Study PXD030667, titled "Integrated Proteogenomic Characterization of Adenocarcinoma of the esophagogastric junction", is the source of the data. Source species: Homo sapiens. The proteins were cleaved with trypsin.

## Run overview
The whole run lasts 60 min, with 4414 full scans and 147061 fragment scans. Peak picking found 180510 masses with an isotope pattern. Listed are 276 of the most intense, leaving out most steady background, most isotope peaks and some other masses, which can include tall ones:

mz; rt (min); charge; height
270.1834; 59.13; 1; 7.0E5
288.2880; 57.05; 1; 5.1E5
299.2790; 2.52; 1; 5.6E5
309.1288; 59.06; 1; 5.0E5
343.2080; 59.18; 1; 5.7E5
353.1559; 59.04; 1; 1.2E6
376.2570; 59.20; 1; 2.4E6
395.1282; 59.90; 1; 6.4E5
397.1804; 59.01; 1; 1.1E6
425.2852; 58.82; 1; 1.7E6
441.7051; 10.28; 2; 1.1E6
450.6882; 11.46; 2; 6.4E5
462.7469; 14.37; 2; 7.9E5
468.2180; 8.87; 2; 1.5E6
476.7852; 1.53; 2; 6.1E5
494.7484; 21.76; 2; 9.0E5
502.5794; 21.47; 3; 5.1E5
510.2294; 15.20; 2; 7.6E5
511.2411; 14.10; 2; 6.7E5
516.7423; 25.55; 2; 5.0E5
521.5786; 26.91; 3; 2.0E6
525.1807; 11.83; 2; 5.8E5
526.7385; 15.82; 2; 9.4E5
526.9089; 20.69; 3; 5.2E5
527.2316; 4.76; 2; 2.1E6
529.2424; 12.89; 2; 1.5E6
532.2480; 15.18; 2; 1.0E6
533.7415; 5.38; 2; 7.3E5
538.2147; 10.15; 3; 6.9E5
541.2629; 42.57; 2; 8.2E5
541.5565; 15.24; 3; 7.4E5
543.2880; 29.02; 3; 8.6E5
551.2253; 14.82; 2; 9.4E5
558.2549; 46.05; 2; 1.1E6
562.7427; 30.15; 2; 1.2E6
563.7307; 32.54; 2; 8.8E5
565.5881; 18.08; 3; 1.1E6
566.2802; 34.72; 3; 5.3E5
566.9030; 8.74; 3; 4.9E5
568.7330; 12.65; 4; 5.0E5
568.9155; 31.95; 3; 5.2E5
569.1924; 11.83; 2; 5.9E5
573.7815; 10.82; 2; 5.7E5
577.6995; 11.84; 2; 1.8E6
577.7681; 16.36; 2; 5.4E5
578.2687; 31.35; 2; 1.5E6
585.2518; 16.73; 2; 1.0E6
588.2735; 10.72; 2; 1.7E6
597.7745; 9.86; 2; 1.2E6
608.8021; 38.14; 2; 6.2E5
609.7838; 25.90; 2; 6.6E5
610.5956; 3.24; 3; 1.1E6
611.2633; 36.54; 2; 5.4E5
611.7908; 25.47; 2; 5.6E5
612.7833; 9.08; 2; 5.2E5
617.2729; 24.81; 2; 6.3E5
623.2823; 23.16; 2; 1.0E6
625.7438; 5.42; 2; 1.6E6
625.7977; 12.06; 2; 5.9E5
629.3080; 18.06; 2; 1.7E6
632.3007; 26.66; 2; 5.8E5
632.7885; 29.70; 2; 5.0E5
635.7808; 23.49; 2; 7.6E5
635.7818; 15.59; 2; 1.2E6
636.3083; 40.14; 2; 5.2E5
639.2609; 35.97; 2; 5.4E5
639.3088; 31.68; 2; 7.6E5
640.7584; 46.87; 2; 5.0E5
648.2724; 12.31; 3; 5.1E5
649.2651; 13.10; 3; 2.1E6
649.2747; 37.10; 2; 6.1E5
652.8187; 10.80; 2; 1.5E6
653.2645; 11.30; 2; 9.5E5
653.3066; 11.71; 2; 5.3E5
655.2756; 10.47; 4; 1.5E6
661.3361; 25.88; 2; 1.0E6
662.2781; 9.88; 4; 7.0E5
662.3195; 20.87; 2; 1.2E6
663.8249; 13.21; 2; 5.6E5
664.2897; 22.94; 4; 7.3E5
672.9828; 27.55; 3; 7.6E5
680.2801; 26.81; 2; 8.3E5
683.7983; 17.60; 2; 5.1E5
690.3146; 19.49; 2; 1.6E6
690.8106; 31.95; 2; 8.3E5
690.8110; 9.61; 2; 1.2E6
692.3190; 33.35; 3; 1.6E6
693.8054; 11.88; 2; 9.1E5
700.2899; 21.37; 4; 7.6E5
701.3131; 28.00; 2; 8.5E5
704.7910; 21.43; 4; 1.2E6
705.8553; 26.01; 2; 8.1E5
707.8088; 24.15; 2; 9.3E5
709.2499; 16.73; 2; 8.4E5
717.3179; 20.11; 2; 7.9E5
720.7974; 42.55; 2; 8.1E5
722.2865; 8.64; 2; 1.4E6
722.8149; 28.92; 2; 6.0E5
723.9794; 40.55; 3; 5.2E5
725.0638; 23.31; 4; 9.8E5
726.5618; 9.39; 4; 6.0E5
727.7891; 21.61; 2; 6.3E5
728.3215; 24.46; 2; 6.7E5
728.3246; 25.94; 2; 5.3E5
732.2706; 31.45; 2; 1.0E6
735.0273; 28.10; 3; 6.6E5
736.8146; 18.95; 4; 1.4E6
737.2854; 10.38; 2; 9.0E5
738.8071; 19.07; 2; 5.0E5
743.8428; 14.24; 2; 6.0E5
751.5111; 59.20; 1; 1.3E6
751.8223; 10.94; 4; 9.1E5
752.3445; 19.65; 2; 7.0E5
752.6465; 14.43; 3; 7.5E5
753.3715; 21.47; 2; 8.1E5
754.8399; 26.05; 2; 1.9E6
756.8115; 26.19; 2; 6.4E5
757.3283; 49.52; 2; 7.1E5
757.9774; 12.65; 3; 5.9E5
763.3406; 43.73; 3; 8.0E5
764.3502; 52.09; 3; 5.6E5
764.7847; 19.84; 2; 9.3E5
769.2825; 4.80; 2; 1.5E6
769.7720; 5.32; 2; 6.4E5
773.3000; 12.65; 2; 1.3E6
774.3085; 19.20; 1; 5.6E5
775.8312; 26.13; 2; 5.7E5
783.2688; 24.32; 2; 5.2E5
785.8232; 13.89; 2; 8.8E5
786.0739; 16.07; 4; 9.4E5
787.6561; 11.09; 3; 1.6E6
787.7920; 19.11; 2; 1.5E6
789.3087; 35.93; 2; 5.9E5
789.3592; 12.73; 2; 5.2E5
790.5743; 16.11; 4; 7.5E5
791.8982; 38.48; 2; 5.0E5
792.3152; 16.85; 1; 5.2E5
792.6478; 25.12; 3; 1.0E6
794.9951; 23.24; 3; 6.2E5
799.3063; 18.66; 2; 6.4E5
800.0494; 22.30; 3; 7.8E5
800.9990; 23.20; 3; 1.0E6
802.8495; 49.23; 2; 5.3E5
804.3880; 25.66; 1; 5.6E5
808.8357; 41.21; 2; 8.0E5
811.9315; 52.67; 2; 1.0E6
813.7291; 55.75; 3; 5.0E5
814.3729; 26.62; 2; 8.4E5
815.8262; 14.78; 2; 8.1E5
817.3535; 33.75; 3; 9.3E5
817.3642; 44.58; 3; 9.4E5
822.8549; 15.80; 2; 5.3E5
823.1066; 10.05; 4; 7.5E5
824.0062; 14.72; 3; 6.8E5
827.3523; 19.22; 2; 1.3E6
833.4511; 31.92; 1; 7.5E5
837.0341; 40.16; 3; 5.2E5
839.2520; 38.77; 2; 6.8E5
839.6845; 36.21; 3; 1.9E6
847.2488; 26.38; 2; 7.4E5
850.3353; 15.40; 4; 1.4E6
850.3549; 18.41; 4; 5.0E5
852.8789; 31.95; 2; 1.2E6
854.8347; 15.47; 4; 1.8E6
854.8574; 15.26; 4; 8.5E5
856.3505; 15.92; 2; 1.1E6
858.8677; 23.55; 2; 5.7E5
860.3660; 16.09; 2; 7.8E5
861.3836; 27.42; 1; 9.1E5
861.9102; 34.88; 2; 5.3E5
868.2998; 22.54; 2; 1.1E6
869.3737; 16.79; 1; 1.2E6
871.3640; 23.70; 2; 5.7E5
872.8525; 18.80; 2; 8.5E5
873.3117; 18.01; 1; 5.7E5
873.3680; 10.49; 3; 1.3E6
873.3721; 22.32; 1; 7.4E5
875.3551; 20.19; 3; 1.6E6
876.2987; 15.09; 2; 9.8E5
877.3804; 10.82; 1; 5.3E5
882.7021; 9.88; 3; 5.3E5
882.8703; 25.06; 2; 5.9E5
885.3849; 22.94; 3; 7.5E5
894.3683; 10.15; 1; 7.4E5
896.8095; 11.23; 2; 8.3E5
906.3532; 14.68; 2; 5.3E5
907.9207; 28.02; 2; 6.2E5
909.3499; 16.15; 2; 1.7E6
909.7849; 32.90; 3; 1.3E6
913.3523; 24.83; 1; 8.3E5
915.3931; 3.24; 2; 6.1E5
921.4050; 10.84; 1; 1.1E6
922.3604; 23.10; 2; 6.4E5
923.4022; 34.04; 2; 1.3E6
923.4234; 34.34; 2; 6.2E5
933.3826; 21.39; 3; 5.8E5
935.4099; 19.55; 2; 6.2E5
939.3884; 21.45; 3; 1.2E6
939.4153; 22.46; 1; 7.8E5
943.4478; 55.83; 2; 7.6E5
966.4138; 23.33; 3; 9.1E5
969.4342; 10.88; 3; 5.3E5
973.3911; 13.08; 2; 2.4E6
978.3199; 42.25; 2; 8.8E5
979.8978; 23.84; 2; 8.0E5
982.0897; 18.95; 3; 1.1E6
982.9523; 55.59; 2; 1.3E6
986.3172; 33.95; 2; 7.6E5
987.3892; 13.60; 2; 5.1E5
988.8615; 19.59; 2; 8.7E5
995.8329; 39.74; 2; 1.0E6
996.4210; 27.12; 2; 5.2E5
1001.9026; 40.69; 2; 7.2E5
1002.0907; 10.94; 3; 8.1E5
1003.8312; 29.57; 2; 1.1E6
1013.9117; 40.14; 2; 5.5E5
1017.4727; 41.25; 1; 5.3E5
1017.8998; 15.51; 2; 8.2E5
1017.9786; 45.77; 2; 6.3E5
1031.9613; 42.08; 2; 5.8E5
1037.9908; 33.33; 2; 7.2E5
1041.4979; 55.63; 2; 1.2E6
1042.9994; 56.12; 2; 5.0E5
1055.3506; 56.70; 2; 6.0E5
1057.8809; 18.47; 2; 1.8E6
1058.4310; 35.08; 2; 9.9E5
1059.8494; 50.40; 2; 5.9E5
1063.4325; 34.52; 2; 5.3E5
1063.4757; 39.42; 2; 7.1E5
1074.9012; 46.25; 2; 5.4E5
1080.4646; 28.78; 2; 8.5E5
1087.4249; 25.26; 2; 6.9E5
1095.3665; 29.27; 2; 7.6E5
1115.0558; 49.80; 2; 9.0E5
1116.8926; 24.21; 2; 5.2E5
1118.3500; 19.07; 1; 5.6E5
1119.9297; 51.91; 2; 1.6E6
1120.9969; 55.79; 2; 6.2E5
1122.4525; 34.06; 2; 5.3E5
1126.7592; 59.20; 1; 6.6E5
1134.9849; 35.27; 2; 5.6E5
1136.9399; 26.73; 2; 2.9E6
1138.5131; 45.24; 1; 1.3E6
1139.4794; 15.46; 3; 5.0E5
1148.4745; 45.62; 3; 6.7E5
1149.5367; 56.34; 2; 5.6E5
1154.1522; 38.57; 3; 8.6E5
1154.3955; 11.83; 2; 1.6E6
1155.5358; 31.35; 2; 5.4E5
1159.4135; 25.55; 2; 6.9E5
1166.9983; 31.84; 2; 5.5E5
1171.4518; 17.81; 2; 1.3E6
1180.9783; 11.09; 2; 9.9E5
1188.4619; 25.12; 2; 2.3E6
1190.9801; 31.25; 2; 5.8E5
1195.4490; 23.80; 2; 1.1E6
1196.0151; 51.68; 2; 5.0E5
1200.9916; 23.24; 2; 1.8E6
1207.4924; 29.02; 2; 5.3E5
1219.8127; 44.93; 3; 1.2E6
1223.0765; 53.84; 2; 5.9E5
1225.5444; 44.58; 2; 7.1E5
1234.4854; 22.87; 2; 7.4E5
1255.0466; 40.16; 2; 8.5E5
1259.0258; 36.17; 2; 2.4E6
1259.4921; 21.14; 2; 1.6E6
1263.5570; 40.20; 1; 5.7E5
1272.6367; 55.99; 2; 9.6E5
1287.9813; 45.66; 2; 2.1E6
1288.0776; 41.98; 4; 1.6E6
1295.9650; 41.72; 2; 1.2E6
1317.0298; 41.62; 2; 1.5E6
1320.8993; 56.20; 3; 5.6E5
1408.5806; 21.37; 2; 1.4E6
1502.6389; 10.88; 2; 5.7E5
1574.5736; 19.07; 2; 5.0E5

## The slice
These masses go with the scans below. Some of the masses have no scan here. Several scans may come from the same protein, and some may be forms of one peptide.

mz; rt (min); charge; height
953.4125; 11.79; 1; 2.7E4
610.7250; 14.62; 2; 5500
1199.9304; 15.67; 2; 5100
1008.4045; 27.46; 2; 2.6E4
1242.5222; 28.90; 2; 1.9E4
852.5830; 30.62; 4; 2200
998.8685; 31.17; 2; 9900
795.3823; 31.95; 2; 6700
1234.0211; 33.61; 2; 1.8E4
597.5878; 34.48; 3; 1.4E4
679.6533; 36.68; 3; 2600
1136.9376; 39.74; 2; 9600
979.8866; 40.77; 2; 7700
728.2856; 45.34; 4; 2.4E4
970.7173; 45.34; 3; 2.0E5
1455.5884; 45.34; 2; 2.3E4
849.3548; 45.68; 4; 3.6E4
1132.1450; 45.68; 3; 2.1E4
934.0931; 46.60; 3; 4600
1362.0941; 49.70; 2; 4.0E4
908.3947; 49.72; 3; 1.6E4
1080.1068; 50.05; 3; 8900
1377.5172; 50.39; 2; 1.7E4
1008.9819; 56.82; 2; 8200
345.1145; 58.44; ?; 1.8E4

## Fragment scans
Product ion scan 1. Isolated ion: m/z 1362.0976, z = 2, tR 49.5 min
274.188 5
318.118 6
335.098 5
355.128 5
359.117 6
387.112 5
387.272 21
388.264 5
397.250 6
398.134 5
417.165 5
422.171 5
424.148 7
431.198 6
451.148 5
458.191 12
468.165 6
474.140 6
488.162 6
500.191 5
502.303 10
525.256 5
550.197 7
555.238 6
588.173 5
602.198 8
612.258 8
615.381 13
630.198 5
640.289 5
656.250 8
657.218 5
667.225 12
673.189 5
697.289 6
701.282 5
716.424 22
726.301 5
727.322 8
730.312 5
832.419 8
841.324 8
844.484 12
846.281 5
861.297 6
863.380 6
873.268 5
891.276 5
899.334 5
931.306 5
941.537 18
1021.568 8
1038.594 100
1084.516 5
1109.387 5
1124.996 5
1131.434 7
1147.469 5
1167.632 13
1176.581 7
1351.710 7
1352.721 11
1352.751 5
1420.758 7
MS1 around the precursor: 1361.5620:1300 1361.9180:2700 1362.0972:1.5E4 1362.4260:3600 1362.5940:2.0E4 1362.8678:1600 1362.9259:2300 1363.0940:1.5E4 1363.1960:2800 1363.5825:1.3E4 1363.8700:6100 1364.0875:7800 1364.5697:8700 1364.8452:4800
Labelled peaks: 274.188 y(2) +VR | 387.272 y(3) +L | 502.303 y(4) +D | 615.381 y(5) +L | 716.424 y(6) +T | 844.484 y(7) +Q | 941.537 y(8) +P | 1038.594 y(9) +P | 1167.632 y(10) +E | 1351.710 y(12) +PS | 458.191 b(4) | 701.282 b(6) +EN | 861.297 b(7) +C(+57.02) | 1021.568 y(9)-NH3 | 1420.758 y(13)-H3PO4 | 1084.516 y(20)-H3PO4++ | 1124.996 y(20)-NH3++ | 931.306 b(8)-NH3 | 1131.434 b(10)-NH3 | 335.098 int(C(+57.02)SS) | 359.117 int(DEN) | 488.162 int(DENE) | 1352.721 y(12) M+1
Assignment: VDENENC(+57.02)SSLGS(+79.97)PSEPPQTLDLVR, probability 90% / VDENENC(+57.02)SS(+79.97)LGSPSEPPQTLDLVR, probability 5%
The peaks do not settle the modification site.

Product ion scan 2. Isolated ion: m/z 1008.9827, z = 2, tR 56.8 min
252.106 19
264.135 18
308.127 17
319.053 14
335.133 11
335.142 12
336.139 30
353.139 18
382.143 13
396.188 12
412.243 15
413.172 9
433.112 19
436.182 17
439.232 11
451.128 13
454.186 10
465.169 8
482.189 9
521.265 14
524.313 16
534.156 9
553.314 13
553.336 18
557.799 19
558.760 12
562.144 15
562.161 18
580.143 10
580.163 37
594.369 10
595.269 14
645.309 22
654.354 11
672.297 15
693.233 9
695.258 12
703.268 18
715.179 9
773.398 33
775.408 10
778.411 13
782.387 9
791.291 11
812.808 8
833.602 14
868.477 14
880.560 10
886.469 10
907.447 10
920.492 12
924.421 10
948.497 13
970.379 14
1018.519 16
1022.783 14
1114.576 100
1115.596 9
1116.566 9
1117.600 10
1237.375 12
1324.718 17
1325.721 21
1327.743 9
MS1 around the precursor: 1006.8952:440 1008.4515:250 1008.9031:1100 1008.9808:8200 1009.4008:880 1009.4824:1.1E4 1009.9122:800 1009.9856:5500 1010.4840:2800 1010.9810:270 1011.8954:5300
Labelled peaks: 773.398 y(7) | 1114.576 y(10) +PML | 557.799 y(10)++ | 1324.718 y(12) +PL | 451.128 b(4) | 580.163 b(5) +E | 868.477 y(8)-H2O | 654.354 y(12)-NH3++ | 775.408 y(14)-NH3++ | 353.139 b(4)-H3PO4 | 433.112 b(4)-H2O | 482.189 b(5)-H3PO4 | 562.161 b(5)-H2O | 595.269 b(6)-H3PO4 | 1325.721 y(12) M+1
Assignment: (-17.03)-QS(+79.97)ATEIPLPMLPLADTEK, probability 65% / (-17.03)-QSAT(+79.97)EIPLPMLPLADTEK, probability 20%
The peaks do not settle the modification site.

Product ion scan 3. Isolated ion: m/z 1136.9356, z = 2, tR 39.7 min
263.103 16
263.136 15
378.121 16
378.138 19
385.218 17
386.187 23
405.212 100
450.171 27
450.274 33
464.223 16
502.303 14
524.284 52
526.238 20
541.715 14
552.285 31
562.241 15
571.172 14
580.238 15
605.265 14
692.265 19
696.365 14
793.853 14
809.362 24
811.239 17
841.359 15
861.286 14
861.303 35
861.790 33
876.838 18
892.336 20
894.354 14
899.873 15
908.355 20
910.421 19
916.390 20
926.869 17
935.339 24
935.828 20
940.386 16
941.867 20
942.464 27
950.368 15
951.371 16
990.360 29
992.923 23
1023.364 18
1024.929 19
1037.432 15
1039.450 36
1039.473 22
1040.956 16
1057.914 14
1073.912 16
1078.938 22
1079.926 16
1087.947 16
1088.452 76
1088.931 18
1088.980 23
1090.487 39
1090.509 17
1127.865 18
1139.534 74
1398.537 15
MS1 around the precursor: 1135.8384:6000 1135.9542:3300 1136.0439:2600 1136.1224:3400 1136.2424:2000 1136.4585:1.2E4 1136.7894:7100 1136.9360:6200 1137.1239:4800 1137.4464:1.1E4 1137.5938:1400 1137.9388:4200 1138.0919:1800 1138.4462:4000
Labelled peaks: nothing assigned
Assignment: no peptide assigned

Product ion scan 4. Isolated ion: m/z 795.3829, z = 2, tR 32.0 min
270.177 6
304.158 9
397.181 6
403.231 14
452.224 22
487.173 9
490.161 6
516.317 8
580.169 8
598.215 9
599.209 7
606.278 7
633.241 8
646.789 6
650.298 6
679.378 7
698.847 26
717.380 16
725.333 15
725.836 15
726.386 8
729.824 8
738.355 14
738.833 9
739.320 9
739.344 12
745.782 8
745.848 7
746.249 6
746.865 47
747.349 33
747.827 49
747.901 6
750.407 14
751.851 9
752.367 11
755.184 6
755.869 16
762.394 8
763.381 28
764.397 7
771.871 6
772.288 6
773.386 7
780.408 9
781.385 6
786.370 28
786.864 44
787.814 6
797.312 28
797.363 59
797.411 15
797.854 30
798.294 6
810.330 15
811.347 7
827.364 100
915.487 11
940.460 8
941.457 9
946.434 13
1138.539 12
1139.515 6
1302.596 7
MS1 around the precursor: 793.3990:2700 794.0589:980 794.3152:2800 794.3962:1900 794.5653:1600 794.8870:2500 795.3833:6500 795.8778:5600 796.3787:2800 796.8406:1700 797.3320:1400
Labelled peaks: nothing assigned
Assignment: no reliable match

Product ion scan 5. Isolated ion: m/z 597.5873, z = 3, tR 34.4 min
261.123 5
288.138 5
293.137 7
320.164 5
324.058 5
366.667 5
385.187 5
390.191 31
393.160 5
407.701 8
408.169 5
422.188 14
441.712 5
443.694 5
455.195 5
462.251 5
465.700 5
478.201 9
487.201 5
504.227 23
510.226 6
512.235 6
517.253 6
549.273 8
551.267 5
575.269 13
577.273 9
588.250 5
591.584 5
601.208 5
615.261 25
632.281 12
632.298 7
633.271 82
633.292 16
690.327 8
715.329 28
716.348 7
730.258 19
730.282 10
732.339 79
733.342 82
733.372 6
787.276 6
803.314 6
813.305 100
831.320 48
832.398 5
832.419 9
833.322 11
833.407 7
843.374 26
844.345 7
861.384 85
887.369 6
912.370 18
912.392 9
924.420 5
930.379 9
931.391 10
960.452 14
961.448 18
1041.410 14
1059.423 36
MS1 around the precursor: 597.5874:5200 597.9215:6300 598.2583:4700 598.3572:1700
Labelled peaks: 293.137 y(2) +HH | 390.191 y(3) +P | 504.227 y(4) +N | 633.271 y(5) +E | 732.339 y(6) +V | 861.384 y(7) +E | 960.452 y(8) +V | 730.282 b(5) | 831.320 b(6) +T | 930.379 b(7) +V | 465.700 b(7)++ | 1059.423 b(8) +E | 487.201 y(4)-NH3 | 615.261 y(5)-H2O | 715.329 y(6)-NH3 | 843.374 y(7)-H2O | 844.345 y(7)-NH3 | 422.188 y(7)-H2O++ | 575.269 b(4)-H3PO4 | 288.138 b(4)-H3PO4++ | 632.298 b(5)-H3PO4 | 733.342 b(6)-H3PO4 | 813.305 b(6)-H2O | 832.419 b(7)-H3PO4 | 912.370 b(7)-H2O | 961.448 b(8)-H3PO4 | 1041.410 b(8)-H2O | 591.584 parent-H2O+++ | 478.201 int(ENPH)
Assignment: RYS(+79.97)WGTVEVENPHH, probability 99%

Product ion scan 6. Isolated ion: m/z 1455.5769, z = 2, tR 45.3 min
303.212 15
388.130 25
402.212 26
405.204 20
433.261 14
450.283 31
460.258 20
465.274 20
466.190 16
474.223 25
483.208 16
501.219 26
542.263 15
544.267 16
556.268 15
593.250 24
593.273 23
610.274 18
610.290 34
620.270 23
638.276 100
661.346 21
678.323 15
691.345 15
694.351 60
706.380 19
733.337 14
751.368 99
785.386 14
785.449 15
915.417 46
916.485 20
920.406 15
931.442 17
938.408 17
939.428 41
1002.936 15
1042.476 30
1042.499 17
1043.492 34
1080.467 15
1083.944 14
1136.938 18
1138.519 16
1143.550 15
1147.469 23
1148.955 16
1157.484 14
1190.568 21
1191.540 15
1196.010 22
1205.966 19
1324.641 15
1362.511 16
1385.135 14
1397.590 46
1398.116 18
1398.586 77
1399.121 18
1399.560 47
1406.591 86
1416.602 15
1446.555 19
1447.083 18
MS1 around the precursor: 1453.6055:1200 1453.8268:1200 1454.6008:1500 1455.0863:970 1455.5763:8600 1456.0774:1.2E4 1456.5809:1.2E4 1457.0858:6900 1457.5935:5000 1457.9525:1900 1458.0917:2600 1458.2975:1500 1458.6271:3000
Labelled peaks: 303.212 y(2) +KR | 450.283 y(3) +F | 694.351 y(5) +ED | 938.408 y(7) +ED | 1136.938 y(17)++ | 388.130 b(3) +EEE | 501.219 b(4) +I | 638.276 b(5) +H | 751.368 b(6) +I | 1042.476 b(8) +YQ | 433.261 y(3)-NH3 | 920.406 y(7)-H2O | 483.208 b(4)-H2O | 620.270 b(5)-H2O | 733.337 b(6)-H2O | 1406.591 parent-H3PO4++ | 1446.555 parent-H2O++ | 1447.083 parent-NH3++
Assignment: EEEIHIYQFPEC(+57.02)DS(+79.97)DEDEDFKR, probability 90%

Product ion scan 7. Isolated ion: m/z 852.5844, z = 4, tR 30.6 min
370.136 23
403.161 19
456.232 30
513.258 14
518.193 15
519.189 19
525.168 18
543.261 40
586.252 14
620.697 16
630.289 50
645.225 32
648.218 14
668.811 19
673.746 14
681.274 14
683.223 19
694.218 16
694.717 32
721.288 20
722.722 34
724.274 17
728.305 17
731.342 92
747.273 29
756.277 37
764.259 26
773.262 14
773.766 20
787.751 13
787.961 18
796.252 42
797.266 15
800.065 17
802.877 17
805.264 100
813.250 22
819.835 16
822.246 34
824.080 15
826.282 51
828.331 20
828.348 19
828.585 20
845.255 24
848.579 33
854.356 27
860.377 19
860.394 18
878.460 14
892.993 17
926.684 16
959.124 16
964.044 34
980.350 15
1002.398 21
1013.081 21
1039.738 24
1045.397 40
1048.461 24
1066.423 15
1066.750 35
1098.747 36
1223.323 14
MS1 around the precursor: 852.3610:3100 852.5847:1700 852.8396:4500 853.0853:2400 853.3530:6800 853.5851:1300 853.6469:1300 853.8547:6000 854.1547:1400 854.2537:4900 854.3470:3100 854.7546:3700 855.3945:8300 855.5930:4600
Labelled peaks: 456.232 y(4) | 543.261 y(5) +S | 630.289 y(6) +S | 731.342 y(7) +T | 860.377 y(8) +E | 1048.461 y(10) +ST | 964.044 y(25)+++ | 1002.398 y(26)+++ +D | 1045.397 y(27)+++ +E | 1098.747 y(28)+++ +C(+57.02) | 403.161 b(3) +LC(+57.02)E | 518.193 b(4) +D | 892.993 b(22)+++ | 926.684 b(23)+++ +T
Assignment: LC(+57.02)EDSTSS(+79.97)RPC(+57.02)SWHMGQMESTETSSSGHR, probability 20% / LC(+57.02)EDS(+79.97)TSSRPC(+57.02)SWHMGQMESTETSSSGHR, probability 20% / LC(+57.02)EDSTS(+79.97)SRPC(+57.02)SWHMGQMESTETSSSGHR, probability 20% / LC(+57.02)EDSTSSRPC(+57.02)S(+79.97)WHMGQMESTETSSSGHR, probability 20%
The peaks do not settle the modification site.

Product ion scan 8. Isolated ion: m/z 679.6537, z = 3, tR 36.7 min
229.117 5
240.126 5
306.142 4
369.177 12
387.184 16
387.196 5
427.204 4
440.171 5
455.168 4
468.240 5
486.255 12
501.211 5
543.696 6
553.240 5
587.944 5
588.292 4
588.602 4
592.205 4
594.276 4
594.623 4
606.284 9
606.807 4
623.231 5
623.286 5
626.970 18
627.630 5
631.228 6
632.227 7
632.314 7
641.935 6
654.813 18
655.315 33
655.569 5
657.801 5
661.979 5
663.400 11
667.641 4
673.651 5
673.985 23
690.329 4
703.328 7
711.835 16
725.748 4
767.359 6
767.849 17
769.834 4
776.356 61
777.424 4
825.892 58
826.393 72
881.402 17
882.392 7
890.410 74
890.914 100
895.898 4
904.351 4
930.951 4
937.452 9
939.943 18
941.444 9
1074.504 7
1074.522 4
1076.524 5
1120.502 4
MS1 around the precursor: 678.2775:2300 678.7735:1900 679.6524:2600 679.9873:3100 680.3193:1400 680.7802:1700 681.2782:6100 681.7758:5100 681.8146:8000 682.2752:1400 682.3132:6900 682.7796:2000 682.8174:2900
Labelled peaks: 777.424 y(6) | 937.452 y(7) +C(+57.02) | 1074.522 y(8) +H | 606.284 y(9)++ +H | 654.813 y(10)++ +P | 711.835 y(11)++ +N | 776.356 y(12)++ +E | 825.892 y(13)++ +V | 890.410 y(14)++ +E | 939.943 y(15)++ +V | 626.970 y(15)+++ | 387.184 b(4) | 486.255 b(5) +V | 826.393 b(8) +ENP | 703.328 y(11)-NH3++ | 767.359 y(12)-H2O++ | 767.849 y(12)-NH3++ | 881.402 y(14)-H2O++ | 930.951 y(15)-H2O++ | 369.177 b(4)-H2O | 468.240 b(5)-H2O | 673.651 parent-H2O+++ | 673.985 parent-NH3+++ | 229.117 int(VE) | 890.914 y(14)++ M+1
Assignment: GTVEVENPHHC(+57.02)DFLNLR, probability 99%

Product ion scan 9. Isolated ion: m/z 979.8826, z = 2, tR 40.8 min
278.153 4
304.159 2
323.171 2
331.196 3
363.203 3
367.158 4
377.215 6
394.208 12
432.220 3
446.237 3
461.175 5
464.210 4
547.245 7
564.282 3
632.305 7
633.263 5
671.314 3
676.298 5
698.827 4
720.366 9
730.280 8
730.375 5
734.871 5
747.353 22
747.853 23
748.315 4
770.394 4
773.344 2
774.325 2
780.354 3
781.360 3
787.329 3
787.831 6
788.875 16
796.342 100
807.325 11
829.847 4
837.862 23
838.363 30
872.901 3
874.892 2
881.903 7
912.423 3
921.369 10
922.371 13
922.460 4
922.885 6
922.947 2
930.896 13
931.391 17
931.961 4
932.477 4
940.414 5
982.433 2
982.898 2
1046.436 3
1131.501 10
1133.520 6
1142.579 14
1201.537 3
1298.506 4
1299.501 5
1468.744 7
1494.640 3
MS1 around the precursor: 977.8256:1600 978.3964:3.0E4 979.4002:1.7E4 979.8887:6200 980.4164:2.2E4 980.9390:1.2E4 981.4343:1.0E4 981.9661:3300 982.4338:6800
Labelled peaks: 304.159 y(2) +ER | 432.220 y(3) +Q | 547.245 y(4) +D | 676.298 y(5) +E | 807.325 y(6) +M | 921.369 y(7) +N | 1131.501 y(9) +PI | 1298.506 y(10) +S(+79.97) | 1494.640 y(12) +PV | 796.342 y(13)++ +P | 922.371 y(15)++ +AT(+79.97) | 698.827 y(12)-H3PO4++ | 747.353 y(13)-H3PO4++ | 787.329 y(13)-H2O++ | 787.831 y(13)-NH3++ | 837.862 y(14)-H3PO4++ | 367.158 b(4)-H3PO4 | 464.210 b(5)-H3PO4 | 730.280 b(7)-H3PO4 | 940.414 b(9)-H3PO4 | 930.896 parent-H3PO4++ | 461.175 int(PPVS(+79.97)) | 671.314 int(PPVS(+79.97)PI) | 747.853 y(13)-H3PO4++ M+1 | 838.363 y(14)-H3PO4++ M+1 | 931.391 parent-H3PO4++ M+1 | 1299.501 y(10) M+1
Assignment: DAT(+79.97)PPVS(+79.97)PINMEDQER, probability 99%

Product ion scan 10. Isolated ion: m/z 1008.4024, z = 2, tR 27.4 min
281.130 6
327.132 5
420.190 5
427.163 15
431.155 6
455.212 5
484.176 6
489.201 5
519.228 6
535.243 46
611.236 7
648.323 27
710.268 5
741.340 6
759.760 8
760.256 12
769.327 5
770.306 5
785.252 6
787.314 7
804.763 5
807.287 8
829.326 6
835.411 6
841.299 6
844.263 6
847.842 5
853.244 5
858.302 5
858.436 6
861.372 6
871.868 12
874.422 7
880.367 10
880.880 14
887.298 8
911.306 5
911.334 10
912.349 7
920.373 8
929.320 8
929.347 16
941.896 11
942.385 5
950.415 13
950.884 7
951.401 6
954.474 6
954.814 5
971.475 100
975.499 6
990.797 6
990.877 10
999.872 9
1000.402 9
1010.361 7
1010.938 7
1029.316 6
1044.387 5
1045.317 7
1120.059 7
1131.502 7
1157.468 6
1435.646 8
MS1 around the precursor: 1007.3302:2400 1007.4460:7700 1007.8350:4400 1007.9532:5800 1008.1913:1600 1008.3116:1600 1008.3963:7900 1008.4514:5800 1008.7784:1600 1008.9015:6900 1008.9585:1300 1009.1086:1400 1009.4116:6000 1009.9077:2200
Labelled peaks: 535.243 y(5) | 648.323 y(6) +I | 874.422 y(8) +PE | 971.475 y(9) +P | 1131.502 y(10) +C(+57.02) | 1045.317 b(10) | 880.367 y(17)-H3PO4++ | 787.314 b(9)-H3PO4 | 1044.387 b(11)-H3PO4 | 999.872 parent-NH3++
Assignment: ASSAGES(+79.97)NTC(+57.02)PPEIGTSDR, probability 55% / ASSAGESNT(+79.97)C(+57.02)PPEIGTSDR, probability 20% / ASS(+79.97)AGESNTC(+57.02)PPEIGTSDR, probability 10% / AS(+79.97)SAGESNTC(+57.02)PPEIGTSDR, probability 5%
The peaks do not settle the modification site.

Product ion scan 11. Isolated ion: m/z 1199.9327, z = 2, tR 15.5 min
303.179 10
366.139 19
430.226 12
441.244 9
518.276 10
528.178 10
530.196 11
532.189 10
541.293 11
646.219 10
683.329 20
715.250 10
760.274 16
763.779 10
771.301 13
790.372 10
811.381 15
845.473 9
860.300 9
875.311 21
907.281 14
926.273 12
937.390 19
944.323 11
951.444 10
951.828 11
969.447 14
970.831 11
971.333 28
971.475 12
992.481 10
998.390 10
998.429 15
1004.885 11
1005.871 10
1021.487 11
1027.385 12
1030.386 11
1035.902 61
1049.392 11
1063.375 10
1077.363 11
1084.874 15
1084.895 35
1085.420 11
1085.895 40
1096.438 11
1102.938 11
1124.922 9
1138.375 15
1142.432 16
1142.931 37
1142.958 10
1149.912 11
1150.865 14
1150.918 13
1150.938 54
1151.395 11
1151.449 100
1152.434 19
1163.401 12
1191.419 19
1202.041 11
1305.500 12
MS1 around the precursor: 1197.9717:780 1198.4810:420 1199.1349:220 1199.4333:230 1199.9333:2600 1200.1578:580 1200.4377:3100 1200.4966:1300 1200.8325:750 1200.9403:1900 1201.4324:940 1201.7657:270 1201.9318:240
Labelled peaks: 303.179 y(2) +QR | 683.329 y(5) +NEH | 811.381 y(6) +Q | 969.447 y(8) +TG | 970.831 y(16)++ | 1084.895 y(18)++ +PM | 760.274 b(7) | 875.311 b(8) +D | 951.444 y(8)-H2O | 771.301 y(13)-H3PO4++ | 1035.902 y(18)-H3PO4++ | 944.323 b(9)-H3PO4 | 1150.938 parent-H3PO4++ | 1191.419 parent-NH3++ | 530.196 int(PMDAD) | 1151.449 parent-H3PO4++ M+1
Assignment: TEPMDADDS(+79.97)NNC(+57.02)TGQNEHQR, probability 85%

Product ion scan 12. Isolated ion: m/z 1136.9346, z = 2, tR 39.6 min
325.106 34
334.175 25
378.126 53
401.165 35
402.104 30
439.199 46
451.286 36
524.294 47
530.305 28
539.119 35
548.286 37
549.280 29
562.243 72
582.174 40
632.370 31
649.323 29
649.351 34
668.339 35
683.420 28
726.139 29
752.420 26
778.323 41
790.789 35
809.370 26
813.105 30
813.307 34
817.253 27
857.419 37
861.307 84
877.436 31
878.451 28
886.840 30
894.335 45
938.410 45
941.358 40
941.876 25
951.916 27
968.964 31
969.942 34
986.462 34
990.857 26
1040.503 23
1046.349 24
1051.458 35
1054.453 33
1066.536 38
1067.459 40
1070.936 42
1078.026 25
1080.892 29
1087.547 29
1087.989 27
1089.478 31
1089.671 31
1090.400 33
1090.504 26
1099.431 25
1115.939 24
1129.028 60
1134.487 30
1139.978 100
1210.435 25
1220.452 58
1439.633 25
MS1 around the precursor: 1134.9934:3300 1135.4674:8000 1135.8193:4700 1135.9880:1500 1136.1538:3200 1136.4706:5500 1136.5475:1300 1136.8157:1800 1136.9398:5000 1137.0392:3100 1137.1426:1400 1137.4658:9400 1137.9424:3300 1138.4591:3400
Labelled peaks: 809.370 y(6) | 861.307 y(13)++ | 649.323 b(5) | 938.410 b(7) +EC(+57.02) | 1220.452 b(9) +DS(+79.97) | 548.286 y(4)-NH3
Assignment: IYQFPEC(+57.02)DS(+79.97)DEDEDFKR, probability 60%

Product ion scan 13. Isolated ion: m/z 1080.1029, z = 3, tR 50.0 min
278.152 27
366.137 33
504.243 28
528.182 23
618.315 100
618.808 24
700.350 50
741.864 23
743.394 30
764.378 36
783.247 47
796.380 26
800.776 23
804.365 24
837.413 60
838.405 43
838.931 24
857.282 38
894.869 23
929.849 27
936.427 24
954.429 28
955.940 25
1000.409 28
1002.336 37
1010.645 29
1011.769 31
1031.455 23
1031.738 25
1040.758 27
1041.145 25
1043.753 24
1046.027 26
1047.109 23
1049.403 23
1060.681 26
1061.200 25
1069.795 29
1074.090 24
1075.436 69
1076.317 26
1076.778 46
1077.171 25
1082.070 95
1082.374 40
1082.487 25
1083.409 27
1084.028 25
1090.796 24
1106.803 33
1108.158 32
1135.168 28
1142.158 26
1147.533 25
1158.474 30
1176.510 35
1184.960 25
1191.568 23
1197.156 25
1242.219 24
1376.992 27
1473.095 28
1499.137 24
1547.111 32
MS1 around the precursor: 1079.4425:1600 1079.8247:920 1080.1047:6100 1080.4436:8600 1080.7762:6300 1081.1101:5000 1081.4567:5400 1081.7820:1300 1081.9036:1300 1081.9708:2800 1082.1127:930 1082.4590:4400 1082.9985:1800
Labelled peaks: 1074.090 parent-H2O+++
Assignment: VVERHQSAC(+57.02)KDSDWPFC(+57.02)SDEDWNY(+79.97)K, probability 30% / DQLKEEEIHIYQFPEC(+57.02)DS(+79.97)DEDEDFK, probability 10% / C(+57.02)AMVHS(+79.97)SPAC(+57.02)STSVTC(+57.02)GWGDVASSTTRER selected as M+1, probability 5%
Different peptides fit this precursor.

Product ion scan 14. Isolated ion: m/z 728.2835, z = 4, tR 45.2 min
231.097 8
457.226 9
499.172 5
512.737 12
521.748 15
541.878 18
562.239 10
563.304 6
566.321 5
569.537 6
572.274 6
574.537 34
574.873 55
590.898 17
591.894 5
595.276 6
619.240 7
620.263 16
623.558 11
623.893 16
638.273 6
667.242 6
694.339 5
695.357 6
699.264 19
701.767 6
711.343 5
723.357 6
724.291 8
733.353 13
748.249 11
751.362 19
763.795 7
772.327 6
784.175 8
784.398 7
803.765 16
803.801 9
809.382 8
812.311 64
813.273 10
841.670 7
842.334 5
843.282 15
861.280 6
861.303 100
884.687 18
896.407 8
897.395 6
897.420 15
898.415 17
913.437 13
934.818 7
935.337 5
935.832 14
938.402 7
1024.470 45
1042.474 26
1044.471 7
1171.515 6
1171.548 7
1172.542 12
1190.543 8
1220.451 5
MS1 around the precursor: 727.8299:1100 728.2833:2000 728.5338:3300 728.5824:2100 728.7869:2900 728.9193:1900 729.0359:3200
Same neutral mass as scan 6, at another charge and at about the same time. The peaks in common include that scan's b(5), b(6), b(8) and y(5).
Labelled peaks: 694.339 y(5) | 809.382 y(6) +D | 1220.451 y(9) +S(+79.97)DE | 748.249 y(11)++ +C(+57.02)D | 499.172 y(11)+++ | 861.303 y(13)++ +PE | 574.537 y(13)+++ | 623.558 y(14)+++ +F | 841.670 y(19)+++ | 884.687 y(20)+++ +E | 638.273 b(5) | 751.362 b(6) +I | 1042.474 b(8) +YQ | 521.748 b(8)++ | 595.276 b(9)++ +F | 699.264 y(11)-H3PO4++ | 763.795 y(12)-H3PO4++ | 803.765 y(12)-H2O++ | 812.311 y(13)-H3PO4++ | 620.263 b(5)-H2O | 733.353 b(6)-H2O | 896.407 b(7)-H2O | 1024.470 b(8)-H2O | 512.737 b(8)-H2O++ | 1171.548 b(9)-H2O | 1172.542 b(9)-NH3 | 231.097 a(2) | 574.873 y(13)+++ M+1 | 623.893 y(14)+++ M+1
Assignment: EEEIHIYQFPEC(+57.02)DS(+79.97)DEDEDFKR, probability 99%

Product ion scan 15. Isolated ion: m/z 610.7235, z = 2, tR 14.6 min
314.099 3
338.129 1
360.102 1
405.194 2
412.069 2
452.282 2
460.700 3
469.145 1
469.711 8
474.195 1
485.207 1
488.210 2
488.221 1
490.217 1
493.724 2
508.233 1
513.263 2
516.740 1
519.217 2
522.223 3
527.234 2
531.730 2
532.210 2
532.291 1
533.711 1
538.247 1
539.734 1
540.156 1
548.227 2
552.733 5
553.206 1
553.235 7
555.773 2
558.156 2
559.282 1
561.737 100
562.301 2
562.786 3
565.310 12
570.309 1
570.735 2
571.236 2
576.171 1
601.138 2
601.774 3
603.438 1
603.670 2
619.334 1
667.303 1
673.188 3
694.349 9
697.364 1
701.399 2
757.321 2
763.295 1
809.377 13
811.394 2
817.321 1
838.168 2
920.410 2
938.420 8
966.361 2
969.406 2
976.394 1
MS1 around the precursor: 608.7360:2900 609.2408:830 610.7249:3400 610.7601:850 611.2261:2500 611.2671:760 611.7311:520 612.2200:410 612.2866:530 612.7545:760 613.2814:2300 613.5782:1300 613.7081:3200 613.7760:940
Labelled peaks: 565.310 y(4) | 694.349 y(5) +E | 809.377 y(6) +D | 405.194 y(6)++ | 938.420 y(7) +E | 469.711 y(7)++ | 527.234 y(8)++ +D | 412.069 b(3) +S(+79.97)DE | 920.410 y(7)-H2O | 460.700 y(7)-H2O++ | 314.099 b(3)-H3PO4 | 673.188 b(6)-H3PO4 | 561.737 parent-H3PO4++ | 360.102 int(DED)
Assignment: S(+79.97)DEDEDFKR, probability 99%

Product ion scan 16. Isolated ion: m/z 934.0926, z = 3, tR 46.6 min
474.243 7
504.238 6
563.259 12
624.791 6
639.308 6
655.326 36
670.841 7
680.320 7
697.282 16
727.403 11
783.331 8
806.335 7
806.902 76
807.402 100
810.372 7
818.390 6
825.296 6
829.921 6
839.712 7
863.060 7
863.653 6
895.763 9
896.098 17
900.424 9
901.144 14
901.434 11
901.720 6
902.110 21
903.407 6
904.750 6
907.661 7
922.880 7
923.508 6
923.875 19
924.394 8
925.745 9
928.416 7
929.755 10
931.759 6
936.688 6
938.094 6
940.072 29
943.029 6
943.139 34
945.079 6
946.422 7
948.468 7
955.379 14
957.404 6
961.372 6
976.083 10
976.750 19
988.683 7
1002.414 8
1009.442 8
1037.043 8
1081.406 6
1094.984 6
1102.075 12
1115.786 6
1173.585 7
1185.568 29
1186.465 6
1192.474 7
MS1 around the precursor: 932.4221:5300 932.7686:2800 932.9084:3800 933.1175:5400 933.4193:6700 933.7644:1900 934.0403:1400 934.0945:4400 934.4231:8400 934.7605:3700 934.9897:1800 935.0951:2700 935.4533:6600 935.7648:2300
Labelled peaks: 727.403 y(6) | 923.508 y(8) +PV | 655.326 y(11)++ +PC(+57.02)E | 829.921 y(14)++ +HIV | 957.404 b(9)-H3PO4 | 901.434 parent-H3PO4+++ | 928.416 parent-NH3+++
Assignment: DTSS(+79.97)EEVNLSHIVPC(+57.02)EPVPEEKPK, probability 20% / DTS(+79.97)SEEVNLSHIVPC(+57.02)EPVPEEKPK, probability 20% / DTSSEEVNLS(+79.97)HIVPC(+57.02)EPVPEEKPK, probability 10% / DT(+79.97)SSEEVNLSHIVPC(+57.02)EPVPEEKPK, probability 10%
The peaks do not settle the modification site.

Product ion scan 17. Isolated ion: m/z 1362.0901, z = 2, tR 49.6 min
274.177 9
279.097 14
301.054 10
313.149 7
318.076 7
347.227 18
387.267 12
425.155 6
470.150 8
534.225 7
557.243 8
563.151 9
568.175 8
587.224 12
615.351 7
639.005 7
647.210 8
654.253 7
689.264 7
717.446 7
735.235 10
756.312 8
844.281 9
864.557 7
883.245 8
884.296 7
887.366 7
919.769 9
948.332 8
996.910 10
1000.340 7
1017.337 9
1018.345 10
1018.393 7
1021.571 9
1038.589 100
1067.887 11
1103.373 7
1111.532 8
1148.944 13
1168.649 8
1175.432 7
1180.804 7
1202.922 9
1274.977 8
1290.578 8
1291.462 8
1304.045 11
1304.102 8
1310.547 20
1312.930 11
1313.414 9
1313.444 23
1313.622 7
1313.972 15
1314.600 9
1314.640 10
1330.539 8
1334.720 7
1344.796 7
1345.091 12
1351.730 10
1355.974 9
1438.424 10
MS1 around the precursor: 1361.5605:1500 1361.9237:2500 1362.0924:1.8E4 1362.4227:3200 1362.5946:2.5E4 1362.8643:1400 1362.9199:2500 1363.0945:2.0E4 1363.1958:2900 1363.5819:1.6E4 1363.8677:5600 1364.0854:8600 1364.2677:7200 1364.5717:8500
Labelled peaks: 387.267 y(3) +LVR | 1038.589 y(9) | 1351.730 y(12) +PSE | 587.224 b(5) | 948.332 b(8) +NC(+57.02)S | 1021.571 y(9)-NH3 | 1334.720 y(12)-NH3 | 1304.045 y(23)-NH3++ | 844.281 b(7)-NH3 | 1017.337 b(9)-H2O | 1018.345 b(9)-NH3
Assignment: VDENENC(+57.02)SSLGS(+79.97)PSEPPQTLDLVR, probability 50% / VDENENC(+57.02)SS(+79.97)LGSPSEPPQTLDLVR, probability 10%
The peaks do not settle the modification site.

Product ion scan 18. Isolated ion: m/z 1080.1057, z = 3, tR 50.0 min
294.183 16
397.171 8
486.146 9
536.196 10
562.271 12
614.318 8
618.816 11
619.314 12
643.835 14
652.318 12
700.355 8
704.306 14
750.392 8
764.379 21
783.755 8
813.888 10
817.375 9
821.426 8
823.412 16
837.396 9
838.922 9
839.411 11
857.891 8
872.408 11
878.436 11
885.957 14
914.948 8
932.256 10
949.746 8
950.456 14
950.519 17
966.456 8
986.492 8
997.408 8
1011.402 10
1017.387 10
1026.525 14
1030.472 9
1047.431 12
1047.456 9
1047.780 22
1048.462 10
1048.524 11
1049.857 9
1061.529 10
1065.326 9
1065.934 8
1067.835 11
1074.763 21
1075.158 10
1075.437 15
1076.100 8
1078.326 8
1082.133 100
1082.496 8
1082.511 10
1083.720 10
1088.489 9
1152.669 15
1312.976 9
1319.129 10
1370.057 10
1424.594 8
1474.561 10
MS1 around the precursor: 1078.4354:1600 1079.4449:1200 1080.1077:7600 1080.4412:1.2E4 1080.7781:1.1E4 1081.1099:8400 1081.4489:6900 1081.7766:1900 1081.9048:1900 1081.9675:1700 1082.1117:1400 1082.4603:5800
Labelled peaks: 294.183 y(2) +FK | 614.318 b(5) | 872.408 b(7) +EE | 837.396 b(13)++ | 950.456 b(15)++ +PE | 1030.472 b(16)++ +C(+57.02) | 1047.456 parent-H3PO4+++
Assignment: DQLKEEEIHIYQFPEC(+57.02)DS(+79.97)DEDEDFK, probability 85%

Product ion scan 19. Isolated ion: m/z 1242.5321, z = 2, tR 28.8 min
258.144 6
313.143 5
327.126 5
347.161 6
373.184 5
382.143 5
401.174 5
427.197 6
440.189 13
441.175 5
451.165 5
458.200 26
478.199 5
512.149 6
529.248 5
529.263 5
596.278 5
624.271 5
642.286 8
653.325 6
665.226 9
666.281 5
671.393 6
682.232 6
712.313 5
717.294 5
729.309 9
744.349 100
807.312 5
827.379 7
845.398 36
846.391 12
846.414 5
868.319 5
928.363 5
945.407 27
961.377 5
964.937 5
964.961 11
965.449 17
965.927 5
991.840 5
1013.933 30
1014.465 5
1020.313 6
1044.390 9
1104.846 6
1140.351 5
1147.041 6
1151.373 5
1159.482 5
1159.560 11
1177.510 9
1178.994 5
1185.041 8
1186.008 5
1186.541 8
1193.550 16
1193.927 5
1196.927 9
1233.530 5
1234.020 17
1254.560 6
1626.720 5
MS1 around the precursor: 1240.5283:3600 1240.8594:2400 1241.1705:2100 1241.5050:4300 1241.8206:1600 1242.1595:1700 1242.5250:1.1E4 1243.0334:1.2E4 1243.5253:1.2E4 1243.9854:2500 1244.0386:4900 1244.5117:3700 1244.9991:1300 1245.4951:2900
Labelled peaks: 744.349 y(6) | 845.398 y(7) +T | 1159.560 y(10) +SQV | 1013.933 y(18)++ | 458.200 b(5) | 642.286 b(7) +PS | 729.309 b(8) +S | 258.144 y(2)-H2O | 827.379 y(7)-H2O | 964.961 y(18)-H3PO4++ | 440.189 b(5)-H2O | 441.175 b(5)-NH3 | 624.271 b(7)-H2O | 945.407 b(10)-H3PO4 | 1193.550 parent-H3PO4++ | 1233.530 parent-H2O++ | 1234.020 parent-NH3++ | 401.174 int(GQSQ)
Assignment: QGGSQPSSFS(+79.97)PGQSQVTPQDQEK, probability 75% / QGGSQPSS(+79.97)FSPGQSQVTPQDQEK, probability 10%
The peaks do not settle the modification site.

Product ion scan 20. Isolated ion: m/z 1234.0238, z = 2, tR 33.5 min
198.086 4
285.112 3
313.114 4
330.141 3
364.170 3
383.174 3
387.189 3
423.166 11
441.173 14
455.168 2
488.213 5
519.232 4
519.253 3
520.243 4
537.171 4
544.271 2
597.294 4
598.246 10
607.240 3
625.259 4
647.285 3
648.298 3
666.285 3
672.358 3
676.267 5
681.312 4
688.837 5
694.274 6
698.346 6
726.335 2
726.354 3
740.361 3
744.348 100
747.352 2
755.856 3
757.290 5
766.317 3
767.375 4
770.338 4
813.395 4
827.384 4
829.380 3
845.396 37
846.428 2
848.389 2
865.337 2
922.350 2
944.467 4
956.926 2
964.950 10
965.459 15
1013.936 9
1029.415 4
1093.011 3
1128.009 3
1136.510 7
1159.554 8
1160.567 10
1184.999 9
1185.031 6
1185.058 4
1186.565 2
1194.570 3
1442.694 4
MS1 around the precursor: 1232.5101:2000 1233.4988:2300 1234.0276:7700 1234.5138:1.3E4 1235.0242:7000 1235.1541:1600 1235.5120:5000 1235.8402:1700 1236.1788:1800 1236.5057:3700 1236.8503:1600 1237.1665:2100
Labelled peaks: 519.232 y(4) | 744.348 y(6) +PQ | 845.396 y(7) +T | 944.467 y(8) +V | 1159.554 y(10) +SQ | 1013.936 y(18)++ | 313.114 b(4) | 441.173 b(5) +Q | 625.259 b(7) +PS | 387.189 y(3)-NH3 | 726.335 y(6)-H2O | 827.384 y(7)-H2O | 755.856 y(14)-H3PO4++ | 829.380 y(15)-H3PO4++ | 964.950 y(18)-H3PO4++ | 423.166 b(5)-H2O | 607.240 b(7)-H2O | 694.274 b(8)-H2O | 198.086 a(3) | 1185.031 parent-H3PO4++ | 330.141 int(GGSQ) | 597.294 int(PGQSQV) | 598.246 int(PQDQE) | 965.459 y(18)-H3PO4++ M+1 | 1160.567 y(10) M+1
Assignment: (-17.03)-QGGSQPSSFS(+79.97)PGQSQVTPQDQEK, probability 85%

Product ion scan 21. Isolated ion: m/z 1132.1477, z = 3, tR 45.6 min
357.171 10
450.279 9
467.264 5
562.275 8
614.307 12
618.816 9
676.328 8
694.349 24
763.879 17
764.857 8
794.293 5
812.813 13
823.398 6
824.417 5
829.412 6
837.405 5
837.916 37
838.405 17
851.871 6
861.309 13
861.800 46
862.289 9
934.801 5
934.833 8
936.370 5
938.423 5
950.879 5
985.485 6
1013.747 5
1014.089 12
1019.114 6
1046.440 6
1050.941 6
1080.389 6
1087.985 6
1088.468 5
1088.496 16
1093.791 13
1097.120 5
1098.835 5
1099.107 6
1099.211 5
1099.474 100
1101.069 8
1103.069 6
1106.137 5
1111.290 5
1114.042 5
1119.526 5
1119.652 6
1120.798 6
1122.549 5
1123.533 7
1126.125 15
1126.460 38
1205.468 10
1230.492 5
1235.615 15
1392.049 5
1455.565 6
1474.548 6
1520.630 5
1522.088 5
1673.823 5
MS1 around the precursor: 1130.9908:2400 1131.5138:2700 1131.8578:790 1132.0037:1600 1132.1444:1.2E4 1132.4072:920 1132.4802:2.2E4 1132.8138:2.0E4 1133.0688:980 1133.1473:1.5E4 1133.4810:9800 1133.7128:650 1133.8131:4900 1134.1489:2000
Relative to scan 6, the neutral mass is about 484.28 Da heavier. The peaks in common include scan 6's y(3), y(5) and y(7). Shifted by that mass: that scan's b(4) to 985.485 (b(8) here), b(5) to 1122.549 (b(9) here).
Labelled peaks: 450.279 y(3) +FKR | 694.349 y(5) +ED | 938.423 y(7) +ED | 861.309 y(13)++ | 934.833 y(14)++ +F | 1080.389 y(16)++ +YQ | 1205.468 y(18)++ +HI | 1455.565 y(22)++ | 1093.791 y(25)+++ +QLK | 357.171 b(3) +DQL | 614.307 b(5) +KE | 985.485 b(8) +EEI | 1122.549 b(9) +H | 1235.615 b(10) +I | 763.879 b(12)++ +YQ | 1673.823 b(13) +F | 837.405 b(13)++ | 1087.985 b(17)++ | 676.328 y(5)-H2O | 467.264 b(4)-H2O | 1099.474 parent-H3PO4+++ | 1126.125 parent-H2O+++ | 1126.460 parent-NH3+++ | 1088.496 b(17)++ M+1
Assignment: DQLKEEEIHIYQFPEC(+57.02)DS(+79.97)DEDEDFKR, probability 90%

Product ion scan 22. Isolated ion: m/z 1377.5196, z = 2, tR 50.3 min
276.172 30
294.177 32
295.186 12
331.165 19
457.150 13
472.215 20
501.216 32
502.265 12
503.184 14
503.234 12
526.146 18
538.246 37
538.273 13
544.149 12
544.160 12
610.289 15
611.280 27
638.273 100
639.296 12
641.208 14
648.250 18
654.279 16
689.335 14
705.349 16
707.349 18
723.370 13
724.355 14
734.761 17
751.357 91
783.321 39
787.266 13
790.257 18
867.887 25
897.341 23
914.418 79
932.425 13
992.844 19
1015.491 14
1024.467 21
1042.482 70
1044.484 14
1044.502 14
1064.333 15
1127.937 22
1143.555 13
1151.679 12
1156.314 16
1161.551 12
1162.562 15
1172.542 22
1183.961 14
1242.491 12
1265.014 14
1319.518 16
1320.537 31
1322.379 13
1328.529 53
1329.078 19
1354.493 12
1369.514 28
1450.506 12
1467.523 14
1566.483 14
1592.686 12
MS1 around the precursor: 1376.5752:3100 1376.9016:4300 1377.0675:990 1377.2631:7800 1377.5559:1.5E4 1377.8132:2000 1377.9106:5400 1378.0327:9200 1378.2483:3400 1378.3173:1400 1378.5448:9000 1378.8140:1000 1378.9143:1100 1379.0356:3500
Relative to scan 14, the neutral mass is about 156.08 Da lighter. Shared peaks include that scan's b(5), b(6) and b(8). Shifted by that mass: scan 14's y(5) to 538.246 (y(4) here).
Labelled peaks: 294.177 y(2) +FK | 538.246 y(4) +ED | 897.341 y(7) +DED | 1064.333 y(8) +S(+79.97) | 1183.961 y(18)++ | 501.216 b(4) | 638.273 b(5) +H | 751.357 b(6) +I | 914.418 b(7) +Y | 1042.482 b(8) +Q | 1322.379 y(10)-NH3 | 1467.523 y(12)-H3PO4 | 1024.467 b(8)-H2O | 1328.529 parent-H3PO4++
Assignment: EEEIHIYQFPEC(+57.02)DS(+79.97)DEDEDFK, probability 99%

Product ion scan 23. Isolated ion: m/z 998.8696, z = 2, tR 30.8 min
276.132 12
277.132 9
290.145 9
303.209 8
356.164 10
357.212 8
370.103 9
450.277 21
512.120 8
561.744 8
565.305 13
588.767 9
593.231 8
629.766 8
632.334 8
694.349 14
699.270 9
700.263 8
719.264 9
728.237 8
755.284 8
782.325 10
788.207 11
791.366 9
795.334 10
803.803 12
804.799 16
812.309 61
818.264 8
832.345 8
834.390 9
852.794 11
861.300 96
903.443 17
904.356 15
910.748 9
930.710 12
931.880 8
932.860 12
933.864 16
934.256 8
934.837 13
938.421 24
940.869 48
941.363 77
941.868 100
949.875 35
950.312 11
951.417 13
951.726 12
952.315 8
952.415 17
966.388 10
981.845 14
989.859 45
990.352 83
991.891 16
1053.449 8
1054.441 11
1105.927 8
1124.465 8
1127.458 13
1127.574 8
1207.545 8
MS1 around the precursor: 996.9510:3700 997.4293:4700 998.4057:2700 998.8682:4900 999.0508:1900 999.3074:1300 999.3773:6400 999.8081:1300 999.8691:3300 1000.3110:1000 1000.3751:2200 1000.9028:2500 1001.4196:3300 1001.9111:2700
Compared with scan 15, the neutral mass is about 776.29 Da heavier. Recurring here: that scan's y(4), y(5) and y(7).
Labelled peaks: 303.209 y(2) +KR | 450.277 y(3) +F | 565.305 y(4) +D | 694.349 y(5) +E | 938.421 y(7) +ED | 1053.449 y(8) +D | 861.300 y(13)++ | 934.837 y(14)++ +F | 276.132 b(2) +QF | 791.366 y(6)-H2O | 561.744 y(9)-H3PO4++ | 699.270 y(11)-H3PO4++ | 812.309 y(13)-H3PO4++ | 852.794 y(13)-NH3++ | 356.164 b(3)-NH3 | 949.875 parent-H3PO4++ | 989.859 parent-H2O++ | 990.352 parent-NH3++
Assignment: QFPEC(+57.02)DS(+79.97)DEDEDFKR, probability 99%

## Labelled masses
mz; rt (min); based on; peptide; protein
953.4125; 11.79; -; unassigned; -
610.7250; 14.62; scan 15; S(+79.97)DEDEDFKR; SEPTIN1
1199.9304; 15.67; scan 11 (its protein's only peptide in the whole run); TEPMDADDS(+79.97)NNC(+57.02)TGQNEHQR; MED7 (rests on one peptide)
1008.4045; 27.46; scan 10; ASSAGES(+79.97)NTC(+57.02)PPEIGTSDR (site uncertain); PLEKHG1
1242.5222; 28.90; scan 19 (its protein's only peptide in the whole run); QGGSQPSSFS(+79.97)PGQSQVTPQDQEK (site uncertain); CSTF2T (rests on one peptide)
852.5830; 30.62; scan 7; LC(+57.02)EDSTSS(+79.97)RPC(+57.02)SWHMGQMESTETSSSGHR (only a guess); PLEKHG1, if the peptide is right
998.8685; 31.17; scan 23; QFPEC(+57.02)DS(+79.97)DEDEDFKR; SEPTIN1
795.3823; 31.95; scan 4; unassigned; -
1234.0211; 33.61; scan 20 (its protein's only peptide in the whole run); (-17.03)-QGGSQPSSFS(+79.97)PGQSQVTPQDQEK; CSTF2T (rests on one peptide)
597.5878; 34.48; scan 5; RYS(+79.97)WGTVEVENPHH; SEPTIN1
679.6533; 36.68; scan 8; GTVEVENPHHC(+57.02)DFLNLR; SEPTIN1
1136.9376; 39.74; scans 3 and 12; IYQFPEC(+57.02)DS(+79.97)DEDEDFKR (uncertain); SEPTIN1, if the peptide is right
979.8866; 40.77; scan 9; DAT(+79.97)PPVS(+79.97)PINMEDQER; JUNB
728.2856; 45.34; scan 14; EEEIHIYQFPEC(+57.02)DS(+79.97)DEDEDFKR; SEPTIN1
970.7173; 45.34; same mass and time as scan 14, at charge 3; EEEIHIYQFPEC(+57.02)DS(+79.97)DEDEDFKR; SEPTIN1
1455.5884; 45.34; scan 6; EEEIHIYQFPEC(+57.02)DS(+79.97)DEDEDFKR; SEPTIN1
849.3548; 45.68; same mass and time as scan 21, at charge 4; DQLKEEEIHIYQFPEC(+57.02)DS(+79.97)DEDEDFKR; SEPTIN1
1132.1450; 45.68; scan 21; DQLKEEEIHIYQFPEC(+57.02)DS(+79.97)DEDEDFKR; SEPTIN1
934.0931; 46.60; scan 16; DTSS(+79.97)EEVNLSHIVPC(+57.02)EPVPEEKPK (only a guess); SPART, if the peptide is right
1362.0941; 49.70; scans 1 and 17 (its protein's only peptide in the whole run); VDENENC(+57.02)SSLGS(+79.97)PSEPPQTLDLVR (site uncertain); RPRD1A (rests on one peptide)
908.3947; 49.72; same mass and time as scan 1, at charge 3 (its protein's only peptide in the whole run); VDENENC(+57.02)SSLGS(+79.97)PSEPPQTLDLVR (site uncertain); RPRD1A (rests on one peptide)
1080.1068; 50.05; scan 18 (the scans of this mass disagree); DQLKEEEIHIYQFPEC(+57.02)DS(+79.97)DEDEDFK; SEPTIN1
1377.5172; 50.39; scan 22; EEEIHIYQFPEC(+57.02)DS(+79.97)DEDEDFK; SEPTIN1
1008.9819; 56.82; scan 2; (-17.03)-QS(+79.97)ATEIPLPMLPLADTEK (site uncertain); SEPTIN1
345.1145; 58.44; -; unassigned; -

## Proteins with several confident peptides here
- Scans 2, 5, 6, 8, 14, 15, 18, 21, 22 and 23: 9 peptides of Septin-1 (SEPTIN1, Q8WYJ6). These scans cover residues 194-219, 251-271 and 319-336 of its 372 residues. Scan 12 may belong here too.